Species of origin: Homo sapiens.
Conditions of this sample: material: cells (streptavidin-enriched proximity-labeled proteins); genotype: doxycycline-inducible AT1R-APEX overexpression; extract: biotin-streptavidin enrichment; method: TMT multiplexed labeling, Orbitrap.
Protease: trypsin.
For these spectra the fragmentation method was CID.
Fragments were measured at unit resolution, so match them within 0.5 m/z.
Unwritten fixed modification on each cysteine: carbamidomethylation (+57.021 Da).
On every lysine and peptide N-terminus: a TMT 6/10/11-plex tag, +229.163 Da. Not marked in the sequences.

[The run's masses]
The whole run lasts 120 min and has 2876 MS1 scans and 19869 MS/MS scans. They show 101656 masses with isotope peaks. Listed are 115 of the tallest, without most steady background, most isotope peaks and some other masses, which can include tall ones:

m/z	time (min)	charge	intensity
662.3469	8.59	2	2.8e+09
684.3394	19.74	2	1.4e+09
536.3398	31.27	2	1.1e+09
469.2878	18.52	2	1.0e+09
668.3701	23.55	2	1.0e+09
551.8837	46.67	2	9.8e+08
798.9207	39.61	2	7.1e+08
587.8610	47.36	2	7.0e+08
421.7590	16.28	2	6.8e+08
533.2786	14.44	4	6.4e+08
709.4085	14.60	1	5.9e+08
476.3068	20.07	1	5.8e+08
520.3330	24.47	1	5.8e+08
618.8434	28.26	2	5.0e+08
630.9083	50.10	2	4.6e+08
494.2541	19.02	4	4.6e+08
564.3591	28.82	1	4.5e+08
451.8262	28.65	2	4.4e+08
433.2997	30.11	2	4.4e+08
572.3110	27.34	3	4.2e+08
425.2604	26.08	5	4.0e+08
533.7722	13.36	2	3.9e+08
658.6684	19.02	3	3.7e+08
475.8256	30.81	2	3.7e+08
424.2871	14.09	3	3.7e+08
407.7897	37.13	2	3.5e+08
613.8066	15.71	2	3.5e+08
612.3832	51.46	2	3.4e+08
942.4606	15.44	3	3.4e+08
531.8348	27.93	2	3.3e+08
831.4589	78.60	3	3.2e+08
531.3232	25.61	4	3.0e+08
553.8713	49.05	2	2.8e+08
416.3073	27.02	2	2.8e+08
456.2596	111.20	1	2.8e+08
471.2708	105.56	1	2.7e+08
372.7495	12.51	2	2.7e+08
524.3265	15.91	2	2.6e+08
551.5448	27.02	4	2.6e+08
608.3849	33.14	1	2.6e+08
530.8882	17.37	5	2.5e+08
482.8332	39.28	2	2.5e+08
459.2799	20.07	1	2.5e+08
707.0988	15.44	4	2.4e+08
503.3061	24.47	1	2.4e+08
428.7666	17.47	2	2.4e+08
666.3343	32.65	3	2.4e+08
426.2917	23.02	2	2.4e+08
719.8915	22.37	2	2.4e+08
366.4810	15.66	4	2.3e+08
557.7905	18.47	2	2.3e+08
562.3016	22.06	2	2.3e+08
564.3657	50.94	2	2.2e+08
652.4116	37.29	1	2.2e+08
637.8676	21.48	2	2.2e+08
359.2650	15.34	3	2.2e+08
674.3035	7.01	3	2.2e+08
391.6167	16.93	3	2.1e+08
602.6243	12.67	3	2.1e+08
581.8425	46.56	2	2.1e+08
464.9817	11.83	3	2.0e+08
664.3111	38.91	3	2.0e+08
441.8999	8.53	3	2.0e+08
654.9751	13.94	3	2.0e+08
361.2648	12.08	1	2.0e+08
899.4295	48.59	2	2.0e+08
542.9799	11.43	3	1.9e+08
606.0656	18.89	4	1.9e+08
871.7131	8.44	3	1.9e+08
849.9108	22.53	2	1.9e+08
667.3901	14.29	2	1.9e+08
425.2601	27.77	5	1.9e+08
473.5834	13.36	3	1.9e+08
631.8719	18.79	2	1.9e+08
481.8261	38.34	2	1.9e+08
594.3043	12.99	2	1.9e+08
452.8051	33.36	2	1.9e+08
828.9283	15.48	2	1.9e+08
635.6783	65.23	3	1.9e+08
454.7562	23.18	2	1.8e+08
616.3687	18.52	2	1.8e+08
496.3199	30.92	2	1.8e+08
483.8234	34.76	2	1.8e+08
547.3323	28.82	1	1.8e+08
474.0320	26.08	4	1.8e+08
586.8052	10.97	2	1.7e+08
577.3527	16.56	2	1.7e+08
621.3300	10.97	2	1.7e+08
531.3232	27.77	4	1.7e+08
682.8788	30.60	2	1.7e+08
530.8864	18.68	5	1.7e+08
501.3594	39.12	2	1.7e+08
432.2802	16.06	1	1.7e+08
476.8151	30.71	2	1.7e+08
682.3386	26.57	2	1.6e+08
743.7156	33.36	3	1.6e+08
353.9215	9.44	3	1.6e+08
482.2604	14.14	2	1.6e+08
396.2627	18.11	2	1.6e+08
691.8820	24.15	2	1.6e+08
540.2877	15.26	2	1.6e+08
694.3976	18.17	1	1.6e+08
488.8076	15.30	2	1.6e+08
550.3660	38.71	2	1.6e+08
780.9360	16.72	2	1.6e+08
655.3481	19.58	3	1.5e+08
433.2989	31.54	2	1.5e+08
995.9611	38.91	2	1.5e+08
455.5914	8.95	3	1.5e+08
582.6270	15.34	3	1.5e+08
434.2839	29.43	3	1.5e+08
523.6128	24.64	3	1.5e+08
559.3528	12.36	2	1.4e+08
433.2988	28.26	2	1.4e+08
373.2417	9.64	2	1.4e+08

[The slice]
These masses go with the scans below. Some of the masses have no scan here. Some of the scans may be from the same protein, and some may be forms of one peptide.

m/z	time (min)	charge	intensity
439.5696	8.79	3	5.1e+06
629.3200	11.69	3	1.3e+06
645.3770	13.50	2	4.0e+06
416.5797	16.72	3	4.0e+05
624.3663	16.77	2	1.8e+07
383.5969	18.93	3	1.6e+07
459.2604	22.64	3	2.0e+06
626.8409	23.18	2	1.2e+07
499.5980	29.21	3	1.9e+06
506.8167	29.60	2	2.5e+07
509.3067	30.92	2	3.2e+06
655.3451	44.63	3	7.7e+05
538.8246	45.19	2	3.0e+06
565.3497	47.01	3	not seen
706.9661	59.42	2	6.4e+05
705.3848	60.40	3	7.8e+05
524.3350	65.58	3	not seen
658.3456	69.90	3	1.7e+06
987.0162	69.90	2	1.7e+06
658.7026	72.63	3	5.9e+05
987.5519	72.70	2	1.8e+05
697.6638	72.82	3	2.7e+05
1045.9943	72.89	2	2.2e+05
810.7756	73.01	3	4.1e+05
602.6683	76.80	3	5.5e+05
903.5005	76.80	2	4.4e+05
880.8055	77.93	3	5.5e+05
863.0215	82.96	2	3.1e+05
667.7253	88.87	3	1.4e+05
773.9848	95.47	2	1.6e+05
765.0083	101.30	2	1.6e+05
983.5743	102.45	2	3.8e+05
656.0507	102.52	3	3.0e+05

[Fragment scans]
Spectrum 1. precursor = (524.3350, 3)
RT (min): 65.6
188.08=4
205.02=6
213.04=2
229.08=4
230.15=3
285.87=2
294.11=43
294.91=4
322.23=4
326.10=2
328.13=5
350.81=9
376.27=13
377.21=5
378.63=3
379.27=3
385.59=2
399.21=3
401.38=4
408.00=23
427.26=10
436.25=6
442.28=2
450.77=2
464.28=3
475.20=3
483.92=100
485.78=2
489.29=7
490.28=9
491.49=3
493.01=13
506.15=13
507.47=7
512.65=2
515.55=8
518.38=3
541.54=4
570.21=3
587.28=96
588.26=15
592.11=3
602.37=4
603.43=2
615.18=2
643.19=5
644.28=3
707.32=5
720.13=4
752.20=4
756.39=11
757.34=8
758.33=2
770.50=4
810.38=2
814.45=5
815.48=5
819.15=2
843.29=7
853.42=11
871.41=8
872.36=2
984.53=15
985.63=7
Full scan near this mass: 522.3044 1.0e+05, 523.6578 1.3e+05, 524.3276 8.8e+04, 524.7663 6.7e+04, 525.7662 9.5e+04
Peak identities:
mz,ion
376.27,y1 +K
490.28,y2 +N
587.28,y3 +P
294.11,y3++
350.81,y4++ +L
770.50,b5
871.41,b6 +T
436.25,b6++
984.53,b7 +L
493.01,b7++
853.42,b6-H2O
427.26,b6-H2O++
483.92,b7-H2O++
588.26,y3 M+1
872.36,b6 M+1
985.63,b7 M+1
Interpretation: ILNSLTLPNK
Estimated probability: 99%
Source protein: Rapamycin-insensitive companion of mTOR (RICTOR, Q6R327)

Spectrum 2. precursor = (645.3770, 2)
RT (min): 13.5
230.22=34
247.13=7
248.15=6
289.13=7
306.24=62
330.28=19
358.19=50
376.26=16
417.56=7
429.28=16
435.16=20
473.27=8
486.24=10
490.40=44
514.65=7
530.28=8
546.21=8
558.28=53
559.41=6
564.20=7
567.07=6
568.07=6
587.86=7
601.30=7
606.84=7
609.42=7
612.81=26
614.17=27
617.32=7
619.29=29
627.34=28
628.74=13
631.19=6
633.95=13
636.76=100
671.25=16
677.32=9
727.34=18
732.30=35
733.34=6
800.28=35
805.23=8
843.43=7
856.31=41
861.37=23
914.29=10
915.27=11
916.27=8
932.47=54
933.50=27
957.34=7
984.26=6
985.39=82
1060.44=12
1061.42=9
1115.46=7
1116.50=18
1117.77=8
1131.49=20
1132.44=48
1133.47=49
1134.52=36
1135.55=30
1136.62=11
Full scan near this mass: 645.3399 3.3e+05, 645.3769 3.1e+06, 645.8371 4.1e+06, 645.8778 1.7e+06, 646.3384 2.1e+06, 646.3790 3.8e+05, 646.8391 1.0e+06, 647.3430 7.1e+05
Peak identities:
mz,ion
376.26,y1 +K
490.40,y2 +N
619.29,y3 +E
732.30,y4 +I
861.37,y5 +E
932.47,y6 +A
358.19,b1 +Q
429.28,b2 +A
558.28,b3 +E
671.25,b4 +I
800.28,b5 +E
914.29,b6 +N
473.27,y2-NH3
601.30,y3-H2O
843.43,y5-H2O
330.28,a1
530.28,a3
559.41,b3 M+1
733.34,y4 M+1
933.50,y6 M+1
Interpretation: QAEIENK
Estimated probability: 99%
Source protein: Paralemmin-1 (PALM, O75781)

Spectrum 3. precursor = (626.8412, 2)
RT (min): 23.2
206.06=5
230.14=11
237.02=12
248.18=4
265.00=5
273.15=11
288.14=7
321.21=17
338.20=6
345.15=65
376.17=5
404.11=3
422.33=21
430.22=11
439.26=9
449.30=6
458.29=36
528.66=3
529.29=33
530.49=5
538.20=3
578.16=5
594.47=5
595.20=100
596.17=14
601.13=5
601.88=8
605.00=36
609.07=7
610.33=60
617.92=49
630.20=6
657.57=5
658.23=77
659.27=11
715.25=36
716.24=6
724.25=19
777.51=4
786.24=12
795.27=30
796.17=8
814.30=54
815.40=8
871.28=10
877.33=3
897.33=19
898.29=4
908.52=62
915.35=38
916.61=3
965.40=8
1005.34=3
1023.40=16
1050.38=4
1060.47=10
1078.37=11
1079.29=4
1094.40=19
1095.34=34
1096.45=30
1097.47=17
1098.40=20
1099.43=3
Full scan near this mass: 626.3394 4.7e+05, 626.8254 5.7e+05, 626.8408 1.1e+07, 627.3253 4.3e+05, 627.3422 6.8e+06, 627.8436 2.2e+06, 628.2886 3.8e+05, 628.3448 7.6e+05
Peak identities:
mz,ion
338.20,y2 +YR
439.26,y3 +T
538.20,y4 +V
595.20,y5 +G
724.25,y6 +E
795.27,y7 +A
908.52,y8 +L
345.15,b1 +D
458.29,b2 +L
529.29,b3 +A
658.23,b4 +E
715.25,b5 +G
814.30,b6 +V
915.35,b7 +T
1078.37,b8 +Y
578.16,y5-NH3
897.33,b7-H2O
1060.47,b8-H2O
430.22,a2
617.92,precursor-H2O++
530.49,b3 M+1
596.17,y5 M+1
659.27,b4 M+1
716.24,b5 M+1
796.17,y7 M+1
815.40,b6 M+1
898.29,b7-H2O M+1
1079.29,b8 M+1
Interpretation: DLAEGVTYR
Estimated probability: 99%
Source protein: Protein sidekick-2 (SDK2, Q58EX2)

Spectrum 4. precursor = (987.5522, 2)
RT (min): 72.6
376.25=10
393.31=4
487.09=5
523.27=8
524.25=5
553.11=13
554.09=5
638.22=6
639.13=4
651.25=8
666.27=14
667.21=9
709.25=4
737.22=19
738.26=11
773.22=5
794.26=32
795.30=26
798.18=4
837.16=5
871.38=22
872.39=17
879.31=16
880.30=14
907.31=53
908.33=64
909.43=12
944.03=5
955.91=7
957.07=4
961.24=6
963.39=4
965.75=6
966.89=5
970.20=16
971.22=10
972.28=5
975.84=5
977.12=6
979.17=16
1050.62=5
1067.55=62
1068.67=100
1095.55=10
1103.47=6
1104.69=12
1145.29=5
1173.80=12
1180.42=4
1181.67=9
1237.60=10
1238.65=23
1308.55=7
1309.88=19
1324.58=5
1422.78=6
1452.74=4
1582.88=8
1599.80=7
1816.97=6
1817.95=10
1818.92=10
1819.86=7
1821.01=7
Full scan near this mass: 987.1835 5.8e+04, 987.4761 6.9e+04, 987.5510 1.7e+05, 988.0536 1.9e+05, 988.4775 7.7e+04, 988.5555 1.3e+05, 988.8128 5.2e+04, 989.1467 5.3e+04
Peak identities:
mz,ion
376.25,y1 +K
523.27,y2 +F
651.25,y3 +Q
871.38,y5 +GY
1067.55,y7 +PV
1180.42,y8 +L
1237.60,y9 +G
1308.55,y10 +A
553.11,b2 +YC
666.27,b3 +L
737.22,b4 +A
794.26,b5 +G
907.31,b6 +L
1103.47,b8 +PV
638.22,a3
709.25,a4
879.31,a6
979.17,precursor-NH3++
554.09,b2 M+1
738.26,b4 M+1
Interpretation: YCLAGLPVGYQFK
Estimated probability: 99%
Source protein: Protein sidekick-2 (SDK2, Q58EX2)

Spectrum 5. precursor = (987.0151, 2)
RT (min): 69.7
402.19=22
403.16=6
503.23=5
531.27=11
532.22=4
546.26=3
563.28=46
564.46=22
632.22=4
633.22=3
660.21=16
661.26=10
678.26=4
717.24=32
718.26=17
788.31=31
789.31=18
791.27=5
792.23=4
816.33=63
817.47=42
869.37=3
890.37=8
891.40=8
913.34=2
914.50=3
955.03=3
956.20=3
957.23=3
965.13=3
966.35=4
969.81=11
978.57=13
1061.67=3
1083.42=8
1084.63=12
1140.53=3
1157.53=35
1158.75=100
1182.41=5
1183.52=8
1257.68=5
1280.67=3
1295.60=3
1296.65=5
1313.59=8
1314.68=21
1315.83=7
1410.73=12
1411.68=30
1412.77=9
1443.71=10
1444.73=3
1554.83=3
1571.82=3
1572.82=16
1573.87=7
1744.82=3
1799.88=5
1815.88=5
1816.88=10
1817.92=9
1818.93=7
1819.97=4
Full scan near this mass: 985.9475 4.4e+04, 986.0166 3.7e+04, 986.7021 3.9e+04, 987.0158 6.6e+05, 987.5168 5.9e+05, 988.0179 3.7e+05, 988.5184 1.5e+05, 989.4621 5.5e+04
Peak identities:
mz,ion
563.28,y5
678.26,y6 +D
791.27,y7 +I
890.37,y8 +V
1157.53,y11 +PAV
1313.59,y13 +GV
1571.82,y15 +EE
402.19,b2 +GD
531.27,b3 +E
660.21,b4 +E
717.24,b5 +G
816.33,b6 +V
913.34,b7 +P
1083.42,b9 +AV
1410.73,b12 +VID
546.26,y5-NH3
1140.53,y11-NH3
1296.65,y13-NH3
1554.83,y15-NH3
966.35,b8-H2O
503.23,a3
632.22,a4
788.31,a6
403.16,b2 M+1
532.22,b3 M+1
564.46,y5 M+1
718.26,b5 M+1
817.47,b6 M+1
Interpretation: GDEEGVPAVVIDMSGLR
Estimated probability: 99%
Source protein: Plastin-2 (LCP1, P13796)

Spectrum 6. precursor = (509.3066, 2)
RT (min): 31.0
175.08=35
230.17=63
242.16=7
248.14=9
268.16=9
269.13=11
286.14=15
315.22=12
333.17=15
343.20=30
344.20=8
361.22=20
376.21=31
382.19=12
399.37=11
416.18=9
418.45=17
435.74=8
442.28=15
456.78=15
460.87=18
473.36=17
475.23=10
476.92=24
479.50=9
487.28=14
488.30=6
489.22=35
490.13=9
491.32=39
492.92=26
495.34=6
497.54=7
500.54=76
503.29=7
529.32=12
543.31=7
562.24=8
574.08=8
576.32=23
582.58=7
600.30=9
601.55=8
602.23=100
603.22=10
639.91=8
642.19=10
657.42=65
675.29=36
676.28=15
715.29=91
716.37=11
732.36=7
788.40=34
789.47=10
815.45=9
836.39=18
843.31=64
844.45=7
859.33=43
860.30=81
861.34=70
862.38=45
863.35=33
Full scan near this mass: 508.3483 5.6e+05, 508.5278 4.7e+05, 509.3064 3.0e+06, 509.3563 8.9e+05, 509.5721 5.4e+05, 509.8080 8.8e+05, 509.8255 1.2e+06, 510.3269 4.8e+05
Peak identities:
mz,ion
175.08,y1 +R
416.18,y3 +LQ
529.32,y4 +L
600.30,y5 +A
657.42,y6 +G
361.22,b1 +M
489.22,b3 +GA
602.23,b4 +L
715.29,b5 +L
843.31,b6 +Q
286.14,y2-NH3
333.17,a1
500.54,precursor-H2O++
490.13,b3 M+1
603.22,b4 M+1
716.37,b5 M+1
844.45,b6 M+1
Interpretation: MGALLQR
Estimated probability: 98%
Source protein: Protein sidekick-2 (SDK2, Q58EX2) (or a close relative)

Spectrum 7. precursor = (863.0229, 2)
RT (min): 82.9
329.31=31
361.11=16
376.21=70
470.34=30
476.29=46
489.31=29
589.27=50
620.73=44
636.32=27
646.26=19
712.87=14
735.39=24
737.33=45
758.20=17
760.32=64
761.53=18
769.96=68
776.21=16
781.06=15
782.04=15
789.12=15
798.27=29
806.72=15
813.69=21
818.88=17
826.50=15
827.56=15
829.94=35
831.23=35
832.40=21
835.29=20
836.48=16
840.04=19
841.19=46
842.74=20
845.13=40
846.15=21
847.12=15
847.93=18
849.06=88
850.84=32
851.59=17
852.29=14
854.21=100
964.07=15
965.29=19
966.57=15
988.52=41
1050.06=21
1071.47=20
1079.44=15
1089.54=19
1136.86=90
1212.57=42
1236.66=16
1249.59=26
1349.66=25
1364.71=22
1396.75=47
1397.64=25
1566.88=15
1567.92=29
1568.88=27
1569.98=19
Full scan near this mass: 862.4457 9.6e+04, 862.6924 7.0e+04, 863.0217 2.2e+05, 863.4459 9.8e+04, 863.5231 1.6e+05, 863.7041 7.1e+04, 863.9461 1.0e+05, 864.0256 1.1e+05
Peak identities:
mz,ion
376.21,y1 +K
489.31,y2 +I
636.32,y3 +F
737.33,y4 +T
965.29,y6 +VE
1079.44,y7 +N
1136.86,y8 +G
1249.59,y9 +L
1396.75,y10 +F
329.31,b1 +V
476.29,b2 +F
589.27,b3 +L
646.26,b4 +G
760.32,b5 +N
988.52,b7 +VE
1089.54,b8 +T
1236.66,b9 +F
1349.66,b10 +I
1071.47,b8-H2O
854.21,precursor-H2O++
1397.64,y10 M+1
Interpretation: VFLGNVETFIK
Estimated probability: 99%
Source protein: Elongator complex protein 1 (ELP1, O95163)

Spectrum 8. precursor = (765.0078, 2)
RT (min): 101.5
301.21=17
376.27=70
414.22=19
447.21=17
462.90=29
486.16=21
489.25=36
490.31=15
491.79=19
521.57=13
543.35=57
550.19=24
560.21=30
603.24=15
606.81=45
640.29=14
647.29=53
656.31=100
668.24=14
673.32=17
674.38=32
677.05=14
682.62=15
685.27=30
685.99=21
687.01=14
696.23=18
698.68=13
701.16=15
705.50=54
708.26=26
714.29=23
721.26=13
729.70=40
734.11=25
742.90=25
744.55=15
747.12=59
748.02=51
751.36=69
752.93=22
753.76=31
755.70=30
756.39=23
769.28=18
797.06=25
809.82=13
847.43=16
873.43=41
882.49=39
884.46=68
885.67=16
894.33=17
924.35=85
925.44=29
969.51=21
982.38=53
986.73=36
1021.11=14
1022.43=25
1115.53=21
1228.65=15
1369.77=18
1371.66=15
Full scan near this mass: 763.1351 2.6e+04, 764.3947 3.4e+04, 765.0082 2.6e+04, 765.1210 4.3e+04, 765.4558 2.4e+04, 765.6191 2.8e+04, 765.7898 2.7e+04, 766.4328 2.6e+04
Peak identities:
mz,ion
376.27,y1 +K
489.25,y2 +L
560.21,y3 +A
647.29,y4 +S
873.43,y6 +II
986.73,y7 +I
1115.53,y8 +E
1228.65,y9 +I
301.21,b1 +A
414.22,b2 +I
543.35,b3 +E
656.31,b4 +I
769.28,b5 +I
882.49,b6 +I
969.51,b7 +S
751.36,b5-H2O
1022.43,b8-H2O
490.31,y2 M+1
Interpretation: AIEIIISALK
Estimated probability: 99%
Source protein: Kinesin-like protein KIF14 (KIF14, Q15058)

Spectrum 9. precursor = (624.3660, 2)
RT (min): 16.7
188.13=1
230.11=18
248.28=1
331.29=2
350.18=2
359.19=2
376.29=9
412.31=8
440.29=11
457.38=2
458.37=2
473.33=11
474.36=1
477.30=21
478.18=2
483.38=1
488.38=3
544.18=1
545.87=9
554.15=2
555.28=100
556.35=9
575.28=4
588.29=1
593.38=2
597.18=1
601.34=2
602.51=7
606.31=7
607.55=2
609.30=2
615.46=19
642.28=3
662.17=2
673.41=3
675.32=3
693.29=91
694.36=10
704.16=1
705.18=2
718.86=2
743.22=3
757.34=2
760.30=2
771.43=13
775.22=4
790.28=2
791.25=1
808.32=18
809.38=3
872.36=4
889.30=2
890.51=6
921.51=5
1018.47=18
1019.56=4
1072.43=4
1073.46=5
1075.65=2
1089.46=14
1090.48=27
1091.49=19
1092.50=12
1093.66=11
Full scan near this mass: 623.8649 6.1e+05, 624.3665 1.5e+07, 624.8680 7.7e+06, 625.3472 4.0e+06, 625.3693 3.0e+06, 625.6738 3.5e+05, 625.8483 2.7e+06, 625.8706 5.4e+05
Peak identities:
mz,ion
376.29,y1 +K
477.30,y2 +T
606.31,y3 +E
693.29,y4 +S
808.32,y5 +D
921.51,y6 +I
440.29,b2 +PI
555.28,b3 +D
642.28,b4 +S
771.43,b5 +E
872.36,b6 +T
359.19,y1-NH3
675.32,y4-H2O
412.31,a2
615.46,precursor-H2O++
478.18,y2 M+1
556.35,b3 M+1
694.36,y4 M+1
809.38,y5 M+1
Interpretation: PIDSETK
Estimated probability: 90%

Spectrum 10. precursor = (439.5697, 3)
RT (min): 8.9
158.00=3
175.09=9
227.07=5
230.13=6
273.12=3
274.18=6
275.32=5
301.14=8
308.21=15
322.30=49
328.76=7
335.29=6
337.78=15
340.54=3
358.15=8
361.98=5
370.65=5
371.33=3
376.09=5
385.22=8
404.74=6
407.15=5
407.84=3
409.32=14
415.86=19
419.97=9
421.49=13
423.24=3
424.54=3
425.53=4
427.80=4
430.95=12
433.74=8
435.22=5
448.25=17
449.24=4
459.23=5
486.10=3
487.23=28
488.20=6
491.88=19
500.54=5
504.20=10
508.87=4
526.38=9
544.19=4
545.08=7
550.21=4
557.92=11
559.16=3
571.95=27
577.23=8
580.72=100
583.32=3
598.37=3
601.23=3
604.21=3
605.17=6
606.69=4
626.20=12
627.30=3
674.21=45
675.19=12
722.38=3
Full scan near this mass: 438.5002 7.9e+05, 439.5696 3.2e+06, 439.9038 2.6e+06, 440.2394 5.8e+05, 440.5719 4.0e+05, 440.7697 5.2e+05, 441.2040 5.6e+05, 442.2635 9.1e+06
Peak identities:
mz,ion
175.09,y1 +R
448.25,y3 +LC
577.23,y4 +E
674.21,y5 +P
337.78,y5++
415.86,y6++ +R
301.14,b1 +A
358.15,b2 +G
487.23,b3 +E
322.30,b4++ +R
370.65,b5++ +P
435.22,b6++ +E
491.88,b7++ +L
571.95,b8++ +C
722.38,b5-H2O
459.23,a3
433.74,precursor-H2O+++
449.24,y3 M+1
488.20,b3 M+1
675.19,y5 M+1
Interpretation: AGERPELCR
Estimated probability: 98%
Source protein: 1-phosphatidylinositol 4,5-bisphosphate phosphodiesterase gamma-1 (PLCG1, P19174)

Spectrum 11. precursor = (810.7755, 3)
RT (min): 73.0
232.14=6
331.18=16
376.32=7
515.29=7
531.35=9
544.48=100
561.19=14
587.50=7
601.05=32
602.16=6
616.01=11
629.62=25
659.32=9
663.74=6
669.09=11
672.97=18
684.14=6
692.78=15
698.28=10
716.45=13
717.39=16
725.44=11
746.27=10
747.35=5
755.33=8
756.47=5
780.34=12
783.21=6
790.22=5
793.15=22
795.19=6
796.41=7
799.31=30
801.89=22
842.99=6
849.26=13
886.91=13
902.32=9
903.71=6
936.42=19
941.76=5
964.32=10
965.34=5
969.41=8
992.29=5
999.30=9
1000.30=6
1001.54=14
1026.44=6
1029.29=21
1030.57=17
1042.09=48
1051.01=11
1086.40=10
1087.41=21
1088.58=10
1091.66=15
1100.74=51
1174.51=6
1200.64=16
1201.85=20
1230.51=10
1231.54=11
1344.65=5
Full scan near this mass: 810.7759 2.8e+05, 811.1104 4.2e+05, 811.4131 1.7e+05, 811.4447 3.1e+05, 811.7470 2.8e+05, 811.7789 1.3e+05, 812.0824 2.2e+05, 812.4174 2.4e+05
Peak identities:
mz,ion
232.14,y2 +GR
331.18,y3 +V
531.35,y5 +TV
659.32,y6 +Q
746.27,y7 +S
1029.29,y9 +PW
515.29,y9++
1086.40,y10 +G
587.50,y11++ +S
1230.51,y12 +G
616.01,y12++
684.14,b4
755.33,b5 +A
902.32,b6 +F
1087.41,b8 +NA
1200.64,b9 +I
601.05,b9++
629.62,b10++ +G
1344.65,b11 +S
672.97,b11++
842.99,b14++ +GPW
886.91,b15++ +S
747.35,y7 M+1
1088.58,b8 M+1
Interpretation: VQVQAFNAIGSGPWSQTVVGR
Estimated probability: 99%
Source protein: Protein sidekick-2 (SDK2, Q58EX2)

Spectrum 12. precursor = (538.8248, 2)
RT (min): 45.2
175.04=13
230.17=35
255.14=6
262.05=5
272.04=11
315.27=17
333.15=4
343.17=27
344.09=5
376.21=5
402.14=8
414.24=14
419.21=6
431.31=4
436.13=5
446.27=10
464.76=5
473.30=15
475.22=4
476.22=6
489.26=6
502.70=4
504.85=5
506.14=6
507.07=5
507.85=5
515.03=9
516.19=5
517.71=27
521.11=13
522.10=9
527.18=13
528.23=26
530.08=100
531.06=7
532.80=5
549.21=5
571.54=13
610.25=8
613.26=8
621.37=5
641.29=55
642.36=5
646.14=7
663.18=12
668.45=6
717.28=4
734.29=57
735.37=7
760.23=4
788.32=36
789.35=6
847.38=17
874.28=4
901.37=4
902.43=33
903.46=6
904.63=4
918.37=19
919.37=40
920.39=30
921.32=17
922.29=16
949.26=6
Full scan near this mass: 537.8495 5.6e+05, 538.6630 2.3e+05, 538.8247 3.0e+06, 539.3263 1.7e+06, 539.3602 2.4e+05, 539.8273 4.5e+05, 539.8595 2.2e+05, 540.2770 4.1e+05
Peak identities:
mz,ion
175.04,y1 +R
436.13,y3 +FN
549.21,y4 +L
663.18,y5 +N
734.29,y6 +A
343.17,b1 +I
414.24,b2 +A
528.23,b3 +N
641.29,b4 +L
788.32,b5 +F
902.43,b6 +N
272.04,y2-NH3
419.21,y3-NH3
646.14,y5-NH3
717.28,y6-NH3
315.27,a1
530.08,precursor-H2O++
642.36,b4 M+1
735.37,y6 M+1
789.35,b5 M+1
903.46,b6 M+1
Interpretation: IANLFNR
Estimated probability: 99%
Source protein: Plastin-2 (LCP1, P13796)

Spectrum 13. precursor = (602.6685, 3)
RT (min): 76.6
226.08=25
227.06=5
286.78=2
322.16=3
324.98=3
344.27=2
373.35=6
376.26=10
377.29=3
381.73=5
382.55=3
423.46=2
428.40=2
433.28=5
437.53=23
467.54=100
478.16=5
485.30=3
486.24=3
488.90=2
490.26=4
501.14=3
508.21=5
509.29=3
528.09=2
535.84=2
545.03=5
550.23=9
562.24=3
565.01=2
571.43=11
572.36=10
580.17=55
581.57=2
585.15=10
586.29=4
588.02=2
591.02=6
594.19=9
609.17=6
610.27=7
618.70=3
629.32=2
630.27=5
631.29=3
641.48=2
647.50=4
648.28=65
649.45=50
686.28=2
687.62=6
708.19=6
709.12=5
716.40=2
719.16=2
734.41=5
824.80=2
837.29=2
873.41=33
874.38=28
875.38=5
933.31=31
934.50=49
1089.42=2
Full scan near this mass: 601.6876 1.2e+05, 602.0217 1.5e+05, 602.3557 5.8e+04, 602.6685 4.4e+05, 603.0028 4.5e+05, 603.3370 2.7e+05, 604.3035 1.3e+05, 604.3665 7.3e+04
Peak identities:
mz,ion
322.16,y2 +FR
508.21,y3 +W
609.17,y4 +T
708.19,y5 +V
933.31,y7 +PQ
467.54,y7++
580.17,y9++ +PQ
501.14,b3 +IAS
648.28,b4 +F
873.41,b6 +PQ
437.53,b6++
550.23,b8++ +PQ
571.43,y9-NH3++
630.27,b4-H2O
Interpretation: IASFPQPQVTWFR
Estimated probability: 99%
Source protein: Protein sidekick-2 (SDK2, Q58EX2)

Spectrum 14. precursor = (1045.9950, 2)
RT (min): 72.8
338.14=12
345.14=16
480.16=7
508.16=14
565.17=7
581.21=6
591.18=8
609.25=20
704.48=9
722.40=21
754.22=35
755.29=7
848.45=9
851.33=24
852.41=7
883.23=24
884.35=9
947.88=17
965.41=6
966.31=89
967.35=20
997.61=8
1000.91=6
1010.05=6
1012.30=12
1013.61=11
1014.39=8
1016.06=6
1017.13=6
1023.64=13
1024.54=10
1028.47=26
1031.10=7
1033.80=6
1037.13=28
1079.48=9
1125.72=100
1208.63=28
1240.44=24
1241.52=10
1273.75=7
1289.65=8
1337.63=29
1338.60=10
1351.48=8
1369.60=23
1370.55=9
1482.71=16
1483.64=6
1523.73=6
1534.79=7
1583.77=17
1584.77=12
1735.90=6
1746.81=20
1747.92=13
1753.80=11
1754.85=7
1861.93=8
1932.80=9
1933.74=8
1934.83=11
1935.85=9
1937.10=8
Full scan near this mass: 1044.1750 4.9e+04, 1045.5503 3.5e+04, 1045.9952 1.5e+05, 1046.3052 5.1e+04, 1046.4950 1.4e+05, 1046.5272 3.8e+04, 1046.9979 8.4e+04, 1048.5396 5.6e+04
Peak identities:
mz,ion
338.14,y2 +YR
754.22,y5 +WTE
883.23,y6 +E
1012.30,y7 +E
1125.72,y8 +L
1240.44,y9 +D
1369.60,y10 +E
1482.71,y11 +I
1583.77,y12 +T
1746.81,y13 +Y
345.14,b1 +D
508.16,b2 +Y
609.25,b3 +T
722.40,b4 +I
851.33,b5 +E
966.31,b6 +D
1079.48,b7 +L
1208.63,b8 +E
1337.63,b9 +E
1523.73,b10 +W
1753.80,b12 +TE
1351.48,y10-H2O
591.18,b3-H2O
704.48,b4-H2O
1735.90,b12-H2O
480.16,a2
581.21,a3
1037.13,precursor-H2O++
755.29,y5 M+1
852.41,b5 M+1
884.35,y6 M+1
967.35,b6 M+1
1241.52,y9 M+1
1338.60,b9 M+1
1370.55,y10 M+1
1483.64,y11 M+1
1584.77,y12 M+1
1747.92,y13 M+1
1754.85,b12 M+1
Interpretation: DYTIEDLEEWTEYR
Estimated probability: 99%
Source protein: Protein sidekick-2 (SDK2, Q58EX2)

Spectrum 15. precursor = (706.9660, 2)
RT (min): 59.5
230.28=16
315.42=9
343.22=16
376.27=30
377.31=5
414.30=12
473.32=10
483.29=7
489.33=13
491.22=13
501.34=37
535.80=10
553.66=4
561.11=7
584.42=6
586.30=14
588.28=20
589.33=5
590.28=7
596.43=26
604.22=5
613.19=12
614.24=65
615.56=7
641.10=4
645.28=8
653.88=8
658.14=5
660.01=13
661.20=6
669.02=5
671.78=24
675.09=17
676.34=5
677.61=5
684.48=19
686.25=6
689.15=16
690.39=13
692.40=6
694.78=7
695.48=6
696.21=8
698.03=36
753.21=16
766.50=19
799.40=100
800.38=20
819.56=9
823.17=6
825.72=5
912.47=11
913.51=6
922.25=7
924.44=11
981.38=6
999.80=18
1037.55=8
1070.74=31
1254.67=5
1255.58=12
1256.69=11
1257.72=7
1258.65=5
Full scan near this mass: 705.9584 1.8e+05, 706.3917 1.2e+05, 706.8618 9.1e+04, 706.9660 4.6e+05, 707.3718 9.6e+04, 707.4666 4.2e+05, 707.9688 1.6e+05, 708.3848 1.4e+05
Peak identities:
mz,ion
376.27,y1 +K
489.33,y2 +L
588.28,y3 +V
645.28,y4 +G
799.40,y6 +PG
912.47,y7 +L
999.80,y8 +S
1070.74,y9 +A
535.80,y9++
343.22,b1 +L
414.30,b2 +A
501.34,b3 +S
614.24,b4 +L
825.72,b7 +PGG
924.44,b8 +V
1037.55,b9 +L
483.29,b3-H2O
596.43,b4-H2O
315.42,a1
473.32,a3
586.30,a4
698.03,precursor-H2O++
377.31,y1 M+1
589.33,y3 M+1
800.38,y6 M+1
913.51,y7 M+1
Interpretation: LASLPGGVLK
Estimated probability: 99%
Source protein: G protein-regulated inducer of neurite outgrowth 3 (GPRIN3, Q6ZVF9)

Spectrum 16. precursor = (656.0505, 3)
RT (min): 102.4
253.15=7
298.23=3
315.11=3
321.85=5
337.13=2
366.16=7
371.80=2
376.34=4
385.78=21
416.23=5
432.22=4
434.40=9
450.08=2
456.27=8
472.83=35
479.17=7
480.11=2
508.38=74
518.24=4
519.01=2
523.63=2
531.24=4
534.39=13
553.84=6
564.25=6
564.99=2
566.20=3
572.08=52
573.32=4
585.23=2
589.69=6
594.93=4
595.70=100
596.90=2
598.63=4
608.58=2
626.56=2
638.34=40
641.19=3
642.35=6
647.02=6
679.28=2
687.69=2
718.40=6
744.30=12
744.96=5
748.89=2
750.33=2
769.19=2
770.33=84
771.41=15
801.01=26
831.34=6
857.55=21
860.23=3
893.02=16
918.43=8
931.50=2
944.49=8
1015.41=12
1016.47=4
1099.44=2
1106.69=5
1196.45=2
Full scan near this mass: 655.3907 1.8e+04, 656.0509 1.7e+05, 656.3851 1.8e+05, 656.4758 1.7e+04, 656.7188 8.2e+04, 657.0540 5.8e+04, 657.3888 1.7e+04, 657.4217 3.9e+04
Peak identities:
mz,ion
253.15,y2 +AY
366.16,y3 +L
479.17,y4 +I
931.50,y9
456.27,b2 +LI
642.35,b3 +W
770.33,b4 +Q
385.78,b4++
434.40,b5++ +P
1106.69,b8 +PAA
553.84,b8++
744.30,b12++
801.01,b13++ +I
857.55,b14++ +L
893.02,b15++ +A
315.11,a1
480.11,y4 M+1
771.41,b4 M+1
Interpretation: LIWQPPAAPNGIILAY
Estimated probability: 90%
Source protein: Protein sidekick-2 (SDK2, Q58EX2)

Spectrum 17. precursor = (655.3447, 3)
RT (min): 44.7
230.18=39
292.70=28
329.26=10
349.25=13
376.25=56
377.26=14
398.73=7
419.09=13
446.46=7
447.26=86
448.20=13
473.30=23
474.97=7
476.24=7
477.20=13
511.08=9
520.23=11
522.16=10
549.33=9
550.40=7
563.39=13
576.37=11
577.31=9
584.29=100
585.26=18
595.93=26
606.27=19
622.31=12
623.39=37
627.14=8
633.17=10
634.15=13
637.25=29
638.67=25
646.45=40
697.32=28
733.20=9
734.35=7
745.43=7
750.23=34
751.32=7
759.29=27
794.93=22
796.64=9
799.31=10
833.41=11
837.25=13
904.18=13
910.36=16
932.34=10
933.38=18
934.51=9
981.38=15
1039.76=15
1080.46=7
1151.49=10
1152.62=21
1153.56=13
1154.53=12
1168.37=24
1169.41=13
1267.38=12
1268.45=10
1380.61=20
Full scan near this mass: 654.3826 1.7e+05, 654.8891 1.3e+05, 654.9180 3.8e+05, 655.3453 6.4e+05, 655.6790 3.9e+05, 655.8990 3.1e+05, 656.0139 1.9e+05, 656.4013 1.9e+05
Peak identities:
mz,ion
376.25,y1 +K
447.26,y2 +A
584.29,y3 +H
292.70,y3++
697.32,y4 +L
349.25,y4++
398.73,y5++ +V
522.16,b2 +YE
910.36,b5 +EVC
520.23,b6++ +E
1168.37,b7 +E
1267.38,b8 +V
634.15,b8++
1380.61,b9 +L
759.29,b10++ +H
794.93,b11++ +A
633.17,b3-H2O
623.39,a3
750.23,b4 or b10-H2O++
377.26,y1 M+1
448.20,y2 M+1
585.26,y3 M+1
1169.41,b7 M+1
1268.45,b8 M+1
Interpretation: YEEVCEEVLHAK
Estimated probability: 99%
Source protein: Uveal autoantigen with coiled-coil domains and ankyrin repeats (UACA, Q9BZF9)

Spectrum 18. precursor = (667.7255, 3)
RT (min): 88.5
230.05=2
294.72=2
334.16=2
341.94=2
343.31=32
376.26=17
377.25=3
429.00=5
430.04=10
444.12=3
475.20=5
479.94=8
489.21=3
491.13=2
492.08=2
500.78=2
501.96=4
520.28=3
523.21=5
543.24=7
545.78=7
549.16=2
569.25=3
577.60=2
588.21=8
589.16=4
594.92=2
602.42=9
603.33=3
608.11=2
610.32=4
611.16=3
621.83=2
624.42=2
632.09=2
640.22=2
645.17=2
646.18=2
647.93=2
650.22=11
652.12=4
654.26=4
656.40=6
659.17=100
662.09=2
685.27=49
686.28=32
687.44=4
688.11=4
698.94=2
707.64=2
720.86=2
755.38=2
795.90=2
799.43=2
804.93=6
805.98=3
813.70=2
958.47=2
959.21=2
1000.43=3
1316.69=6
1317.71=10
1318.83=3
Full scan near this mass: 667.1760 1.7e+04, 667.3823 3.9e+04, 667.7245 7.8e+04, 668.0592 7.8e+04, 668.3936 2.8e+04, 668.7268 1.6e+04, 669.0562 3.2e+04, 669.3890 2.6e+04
Peak identities:
mz,ion
376.26,y1 +K
588.21,y3 +PD
685.27,y4 +P
343.31,y4++
720.86,y11++
958.47,b7
479.94,b7++
602.42,b9++ +MN
1316.69,b10 +L
659.17,b10++
430.04,b2-H2O
543.24,b3-H2O
755.38,b5-H2O
650.22,b10-H2O++ or b10-NH3++
589.16,y3 M+1
Interpretation: FAIVLNAMNLPPDK
Estimated probability: 99%
Source protein: Formin-like protein 2 (FMNL2, Q96PY5)

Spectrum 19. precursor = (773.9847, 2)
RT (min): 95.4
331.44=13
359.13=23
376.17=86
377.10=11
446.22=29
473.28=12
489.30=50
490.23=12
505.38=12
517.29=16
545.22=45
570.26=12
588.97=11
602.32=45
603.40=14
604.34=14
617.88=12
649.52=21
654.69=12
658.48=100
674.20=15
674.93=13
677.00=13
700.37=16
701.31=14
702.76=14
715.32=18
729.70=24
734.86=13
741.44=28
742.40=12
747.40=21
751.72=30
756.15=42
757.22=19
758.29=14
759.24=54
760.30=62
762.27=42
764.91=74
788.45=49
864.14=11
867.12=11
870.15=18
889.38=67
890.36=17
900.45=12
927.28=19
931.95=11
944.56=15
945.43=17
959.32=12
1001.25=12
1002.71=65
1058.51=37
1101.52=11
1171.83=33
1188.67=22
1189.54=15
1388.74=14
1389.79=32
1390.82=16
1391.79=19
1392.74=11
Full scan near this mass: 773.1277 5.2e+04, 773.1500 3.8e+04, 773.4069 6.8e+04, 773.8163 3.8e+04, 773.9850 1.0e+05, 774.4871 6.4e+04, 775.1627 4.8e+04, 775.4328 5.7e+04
Peak identities:
mz,ion
376.17,y1 +K
489.30,y2 +L
602.32,y3 +L
788.45,y4 +W
889.38,y5 +T
1002.71,y6 +L
1101.52,y7 +V
1188.67,y8 +S
359.13,b1 +E
446.22,b2 +S
545.22,b3 +V
759.24,b5 +LT
945.43,b6 +W
1058.51,b7 +L
741.44,b5-H2O
517.29,a3
764.91,precursor-H2O++
377.10,y1 M+1
490.23,y2 M+1
603.40,y3 M+1
742.40,b5-H2O M+1
890.36,y5 M+1
1189.54,y8 M+1
Interpretation: ESVLTWLLK
Estimated probability: 99%
Source protein: Kinesin-like protein KIF14 (KIF14, Q15058)

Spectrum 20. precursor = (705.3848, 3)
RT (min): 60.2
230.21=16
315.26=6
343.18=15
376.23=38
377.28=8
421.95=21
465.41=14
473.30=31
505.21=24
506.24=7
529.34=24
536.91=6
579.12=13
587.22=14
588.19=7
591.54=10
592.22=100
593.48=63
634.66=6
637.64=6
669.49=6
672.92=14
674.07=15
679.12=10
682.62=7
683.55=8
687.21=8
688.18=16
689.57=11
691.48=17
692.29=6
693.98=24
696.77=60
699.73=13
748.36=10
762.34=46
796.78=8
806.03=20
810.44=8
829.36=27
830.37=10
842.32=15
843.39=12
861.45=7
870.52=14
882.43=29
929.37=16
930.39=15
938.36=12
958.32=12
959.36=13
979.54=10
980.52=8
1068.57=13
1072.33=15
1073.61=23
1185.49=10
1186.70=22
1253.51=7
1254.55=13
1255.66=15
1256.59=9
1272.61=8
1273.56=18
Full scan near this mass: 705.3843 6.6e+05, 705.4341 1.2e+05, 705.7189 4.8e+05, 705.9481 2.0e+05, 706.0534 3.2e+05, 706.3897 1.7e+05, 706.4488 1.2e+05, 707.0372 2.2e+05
Peak identities:
mz,ion
376.23,y1 +K
505.21,y2 +E
592.22,y3 +S
842.32,y5 +HL
929.37,y6 +S
579.12,y8++ +NI
587.22,b3 +VEE
829.36,b5 +LE
958.32,b6 +E
1072.33,b7 +N
536.91,b7++
1185.49,b8 +I
593.48,b8++
1272.61,b9 +S
762.34,b11++ +HL
1254.55,b9-H2O
696.77,b10-H2O++ or b10-NH3++
377.28,y1 M+1
506.24,y2 M+1
830.37,b5 M+1
Interpretation: VEELEENISHLSEK
Estimated probability: 99%
Source protein: Formin-like protein 2 (FMNL2, Q96PY5)

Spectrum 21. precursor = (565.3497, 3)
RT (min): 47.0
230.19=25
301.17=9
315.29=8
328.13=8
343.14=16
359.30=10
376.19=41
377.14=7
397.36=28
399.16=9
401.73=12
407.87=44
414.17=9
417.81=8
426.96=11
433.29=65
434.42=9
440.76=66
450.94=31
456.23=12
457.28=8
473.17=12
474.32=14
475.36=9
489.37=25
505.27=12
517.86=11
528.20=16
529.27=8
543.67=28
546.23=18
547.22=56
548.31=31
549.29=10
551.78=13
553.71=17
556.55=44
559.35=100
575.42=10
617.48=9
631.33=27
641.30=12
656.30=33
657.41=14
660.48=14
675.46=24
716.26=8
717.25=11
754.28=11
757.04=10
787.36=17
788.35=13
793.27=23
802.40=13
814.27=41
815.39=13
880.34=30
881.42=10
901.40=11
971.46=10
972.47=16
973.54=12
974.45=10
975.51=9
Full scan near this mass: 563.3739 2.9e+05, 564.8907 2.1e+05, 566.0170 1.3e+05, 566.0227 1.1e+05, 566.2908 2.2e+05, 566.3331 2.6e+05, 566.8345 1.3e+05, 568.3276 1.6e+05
Peak identities:
mz,ion
376.19,y1 +K
433.29,y2 +G
546.23,y3 +I
717.25,y5 +GN
814.27,y6 +P
407.87,y6++
901.40,y7 +S
450.94,y7++
343.14,b1 +I
656.30,b4 +SLL
793.27,b5 +H
397.36,b5++
880.34,b6 +S
440.76,b6++
489.37,b7++ +P
517.86,b8++ +G
631.33,b10++ +NI
528.20,y3-H2O
315.29,a1
559.35,precursor-H2O+++
377.14,y1 M+1
434.42,y2 M+1
657.41,b4 M+1
815.39,y6 M+1
881.42,b6 M+1
Interpretation: ISLLHSPGNIGK
Estimated probability: 99%
Source protein: Nuclear pore complex protein Nup88 (NUP88, Q99567)

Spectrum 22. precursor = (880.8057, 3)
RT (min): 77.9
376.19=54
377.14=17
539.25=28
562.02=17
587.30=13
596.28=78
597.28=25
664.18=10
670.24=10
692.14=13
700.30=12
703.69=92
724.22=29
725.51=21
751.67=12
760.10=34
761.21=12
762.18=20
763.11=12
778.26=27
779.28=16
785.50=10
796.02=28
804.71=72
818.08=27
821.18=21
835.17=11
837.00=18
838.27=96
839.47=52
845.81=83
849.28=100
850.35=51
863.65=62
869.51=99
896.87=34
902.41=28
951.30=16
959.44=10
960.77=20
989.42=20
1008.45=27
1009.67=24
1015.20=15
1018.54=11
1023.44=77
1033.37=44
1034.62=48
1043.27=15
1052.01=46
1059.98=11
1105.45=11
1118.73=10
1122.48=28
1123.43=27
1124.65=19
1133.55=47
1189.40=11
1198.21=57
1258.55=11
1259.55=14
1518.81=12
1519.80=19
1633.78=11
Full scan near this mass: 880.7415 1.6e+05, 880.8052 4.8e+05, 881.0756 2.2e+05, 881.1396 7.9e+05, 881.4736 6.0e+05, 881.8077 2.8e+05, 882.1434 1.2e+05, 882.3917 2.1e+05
Peak identities:
mz,ion
376.19,y1 +K
539.25,y2 +Y
596.28,y3 +G
724.22,y4 +Q
838.27,y5 +N
951.30,y6 +I
1008.45,y7 +G
1122.48,y8 +N
692.14,y10++ +FI
804.71,y12++ +PQ
896.87,y14++ +PS
989.42,y16++ +NA
664.18,b3 +FTW
778.26,b4 +N
849.28,b5 +A
1033.37,b7 +PS
1258.55,b9 +PQ
703.69,b10++ +F
1518.81,b11 +I
760.10,b11++
845.81,b13++ +NG
902.41,b14++ +I
959.44,b15++ +N
1023.44,b16++ +Q
1052.01,b17++ +G
1133.55,b18++ +Y
1105.45,y8-NH3
597.28,y3 M+1
779.28,b4 M+1
839.47,y5 M+1
850.35,b5 M+1
Interpretation: FTWNAPSPQFINGINQGYK
Estimated probability: 99%
Source protein: Protein sidekick-2 (SDK2, Q58EX2)

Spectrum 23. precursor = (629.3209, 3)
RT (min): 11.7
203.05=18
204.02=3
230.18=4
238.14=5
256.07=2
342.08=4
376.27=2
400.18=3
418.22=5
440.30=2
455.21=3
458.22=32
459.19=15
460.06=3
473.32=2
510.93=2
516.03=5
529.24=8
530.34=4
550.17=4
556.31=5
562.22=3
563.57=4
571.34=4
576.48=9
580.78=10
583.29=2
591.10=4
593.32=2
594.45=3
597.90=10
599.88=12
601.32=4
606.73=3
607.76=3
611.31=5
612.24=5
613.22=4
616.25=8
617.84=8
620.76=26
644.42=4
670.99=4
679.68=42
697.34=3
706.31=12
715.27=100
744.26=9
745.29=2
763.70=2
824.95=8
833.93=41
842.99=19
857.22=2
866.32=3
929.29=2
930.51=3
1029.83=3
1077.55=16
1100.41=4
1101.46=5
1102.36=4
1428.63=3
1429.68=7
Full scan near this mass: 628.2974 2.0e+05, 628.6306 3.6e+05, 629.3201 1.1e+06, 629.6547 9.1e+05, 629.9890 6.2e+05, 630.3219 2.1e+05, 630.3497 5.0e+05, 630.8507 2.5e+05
Peak identities:
mz,ion
203.05,y2 +PS
458.22,y5 +PSA
529.24,y6 +A
418.22,b2 +ST
616.25,b4 +PT
744.26,b5 +Q
929.29,b7 +GQ
679.68,b11++
1428.63,b12 +A
715.27,b12++
256.07,y3-H2O
400.18,b2-H2O
706.31,b12-H2O++ or b12-NH3++
530.34,y6 M+1
745.29,b5 M+1
Interpretation: STPTQGQTQQAAPSAPS
Estimated probability: 99%
Source protein: Protein sidekick-2 (SDK2, Q58EX2)

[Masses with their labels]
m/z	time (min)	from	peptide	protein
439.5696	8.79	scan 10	AGERPELCR	PLCG1
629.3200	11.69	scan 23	STPTQGQTQQAAPSAPS	SDK2
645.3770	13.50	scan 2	QAEIENK	PALM
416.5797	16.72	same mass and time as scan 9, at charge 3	PIDSETK	-
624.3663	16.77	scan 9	PIDSETK	-
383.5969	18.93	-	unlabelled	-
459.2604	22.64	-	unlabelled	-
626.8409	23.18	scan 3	DLAEGVTYR	SDK2
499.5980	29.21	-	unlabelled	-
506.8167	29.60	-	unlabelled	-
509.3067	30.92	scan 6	MGALLQR	SDK2 (or a close relative)
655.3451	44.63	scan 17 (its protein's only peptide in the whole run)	YEEVCEEVLHAK	UACA (rests on one peptide)
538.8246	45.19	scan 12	IANLFNR	LCP1
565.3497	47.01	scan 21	ISLLHSPGNIGK	NUP88
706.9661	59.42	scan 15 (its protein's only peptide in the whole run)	LASLPGGVLK	GPRIN3 (rests on one peptide)
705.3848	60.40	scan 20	VEELEENISHLSEK	FMNL2
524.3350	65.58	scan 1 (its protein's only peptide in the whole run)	ILNSLTLPNK	RICTOR (rests on one peptide)
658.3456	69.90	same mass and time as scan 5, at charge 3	GDEEGVPAVVIDMSGLR	LCP1
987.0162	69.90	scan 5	GDEEGVPAVVIDMSGLR	LCP1
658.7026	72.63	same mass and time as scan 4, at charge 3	YCLAGLPVGYQFK	SDK2
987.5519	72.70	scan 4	YCLAGLPVGYQFK	SDK2
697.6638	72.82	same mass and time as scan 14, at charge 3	DYTIEDLEEWTEYR	SDK2
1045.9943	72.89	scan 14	DYTIEDLEEWTEYR	SDK2
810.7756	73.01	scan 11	VQVQAFNAIGSGPWSQTVVGR	SDK2
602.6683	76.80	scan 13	IASFPQPQVTWFR	SDK2
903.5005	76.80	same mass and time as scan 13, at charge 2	IASFPQPQVTWFR	SDK2
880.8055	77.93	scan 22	FTWNAPSPQFINGINQGYK	SDK2
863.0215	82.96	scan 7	VFLGNVETFIK	ELP1
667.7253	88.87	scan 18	FAIVLNAMNLPPDK	FMNL2
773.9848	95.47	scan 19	ESVLTWLLK	KIF14
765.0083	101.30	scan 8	AIEIIISALK	KIF14
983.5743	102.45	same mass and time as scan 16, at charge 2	LIWQPPAAPNGIILAY	SDK2
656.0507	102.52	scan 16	LIWQPPAAPNGIILAY	SDK2

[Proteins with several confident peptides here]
- Scans 3, 4, 6, 11, 13, 14, 16, 22 and 23: 9 peptides of Protein sidekick-2 (SDK2, Q58EX2). These scans cover residues 97-103, 137-149, 730-742, 810-828, 1159-1193, 1319-1334, 1712-1728 and 1790-1798 of its 2172 residues. 1 of the peptides could also come from a close relative.
- Scans 5 and 12: 2 peptides of Plastin-2 (LCP1, P13796). These scans cover residues 310-326 and 367-373 of its 627 residues.
- Scans 8 and 19: 2 peptides of Kinesin-like protein KIF14 (KIF14, Q15058). These scans cover residues 655-663 and 1513-1522 of its 1648 residues.
- Scans 18 and 20: 2 peptides of Formin-like protein 2 (FMNL2, Q96PY5). These scans cover residues 35-48 and 395-408 of its 1086 residues.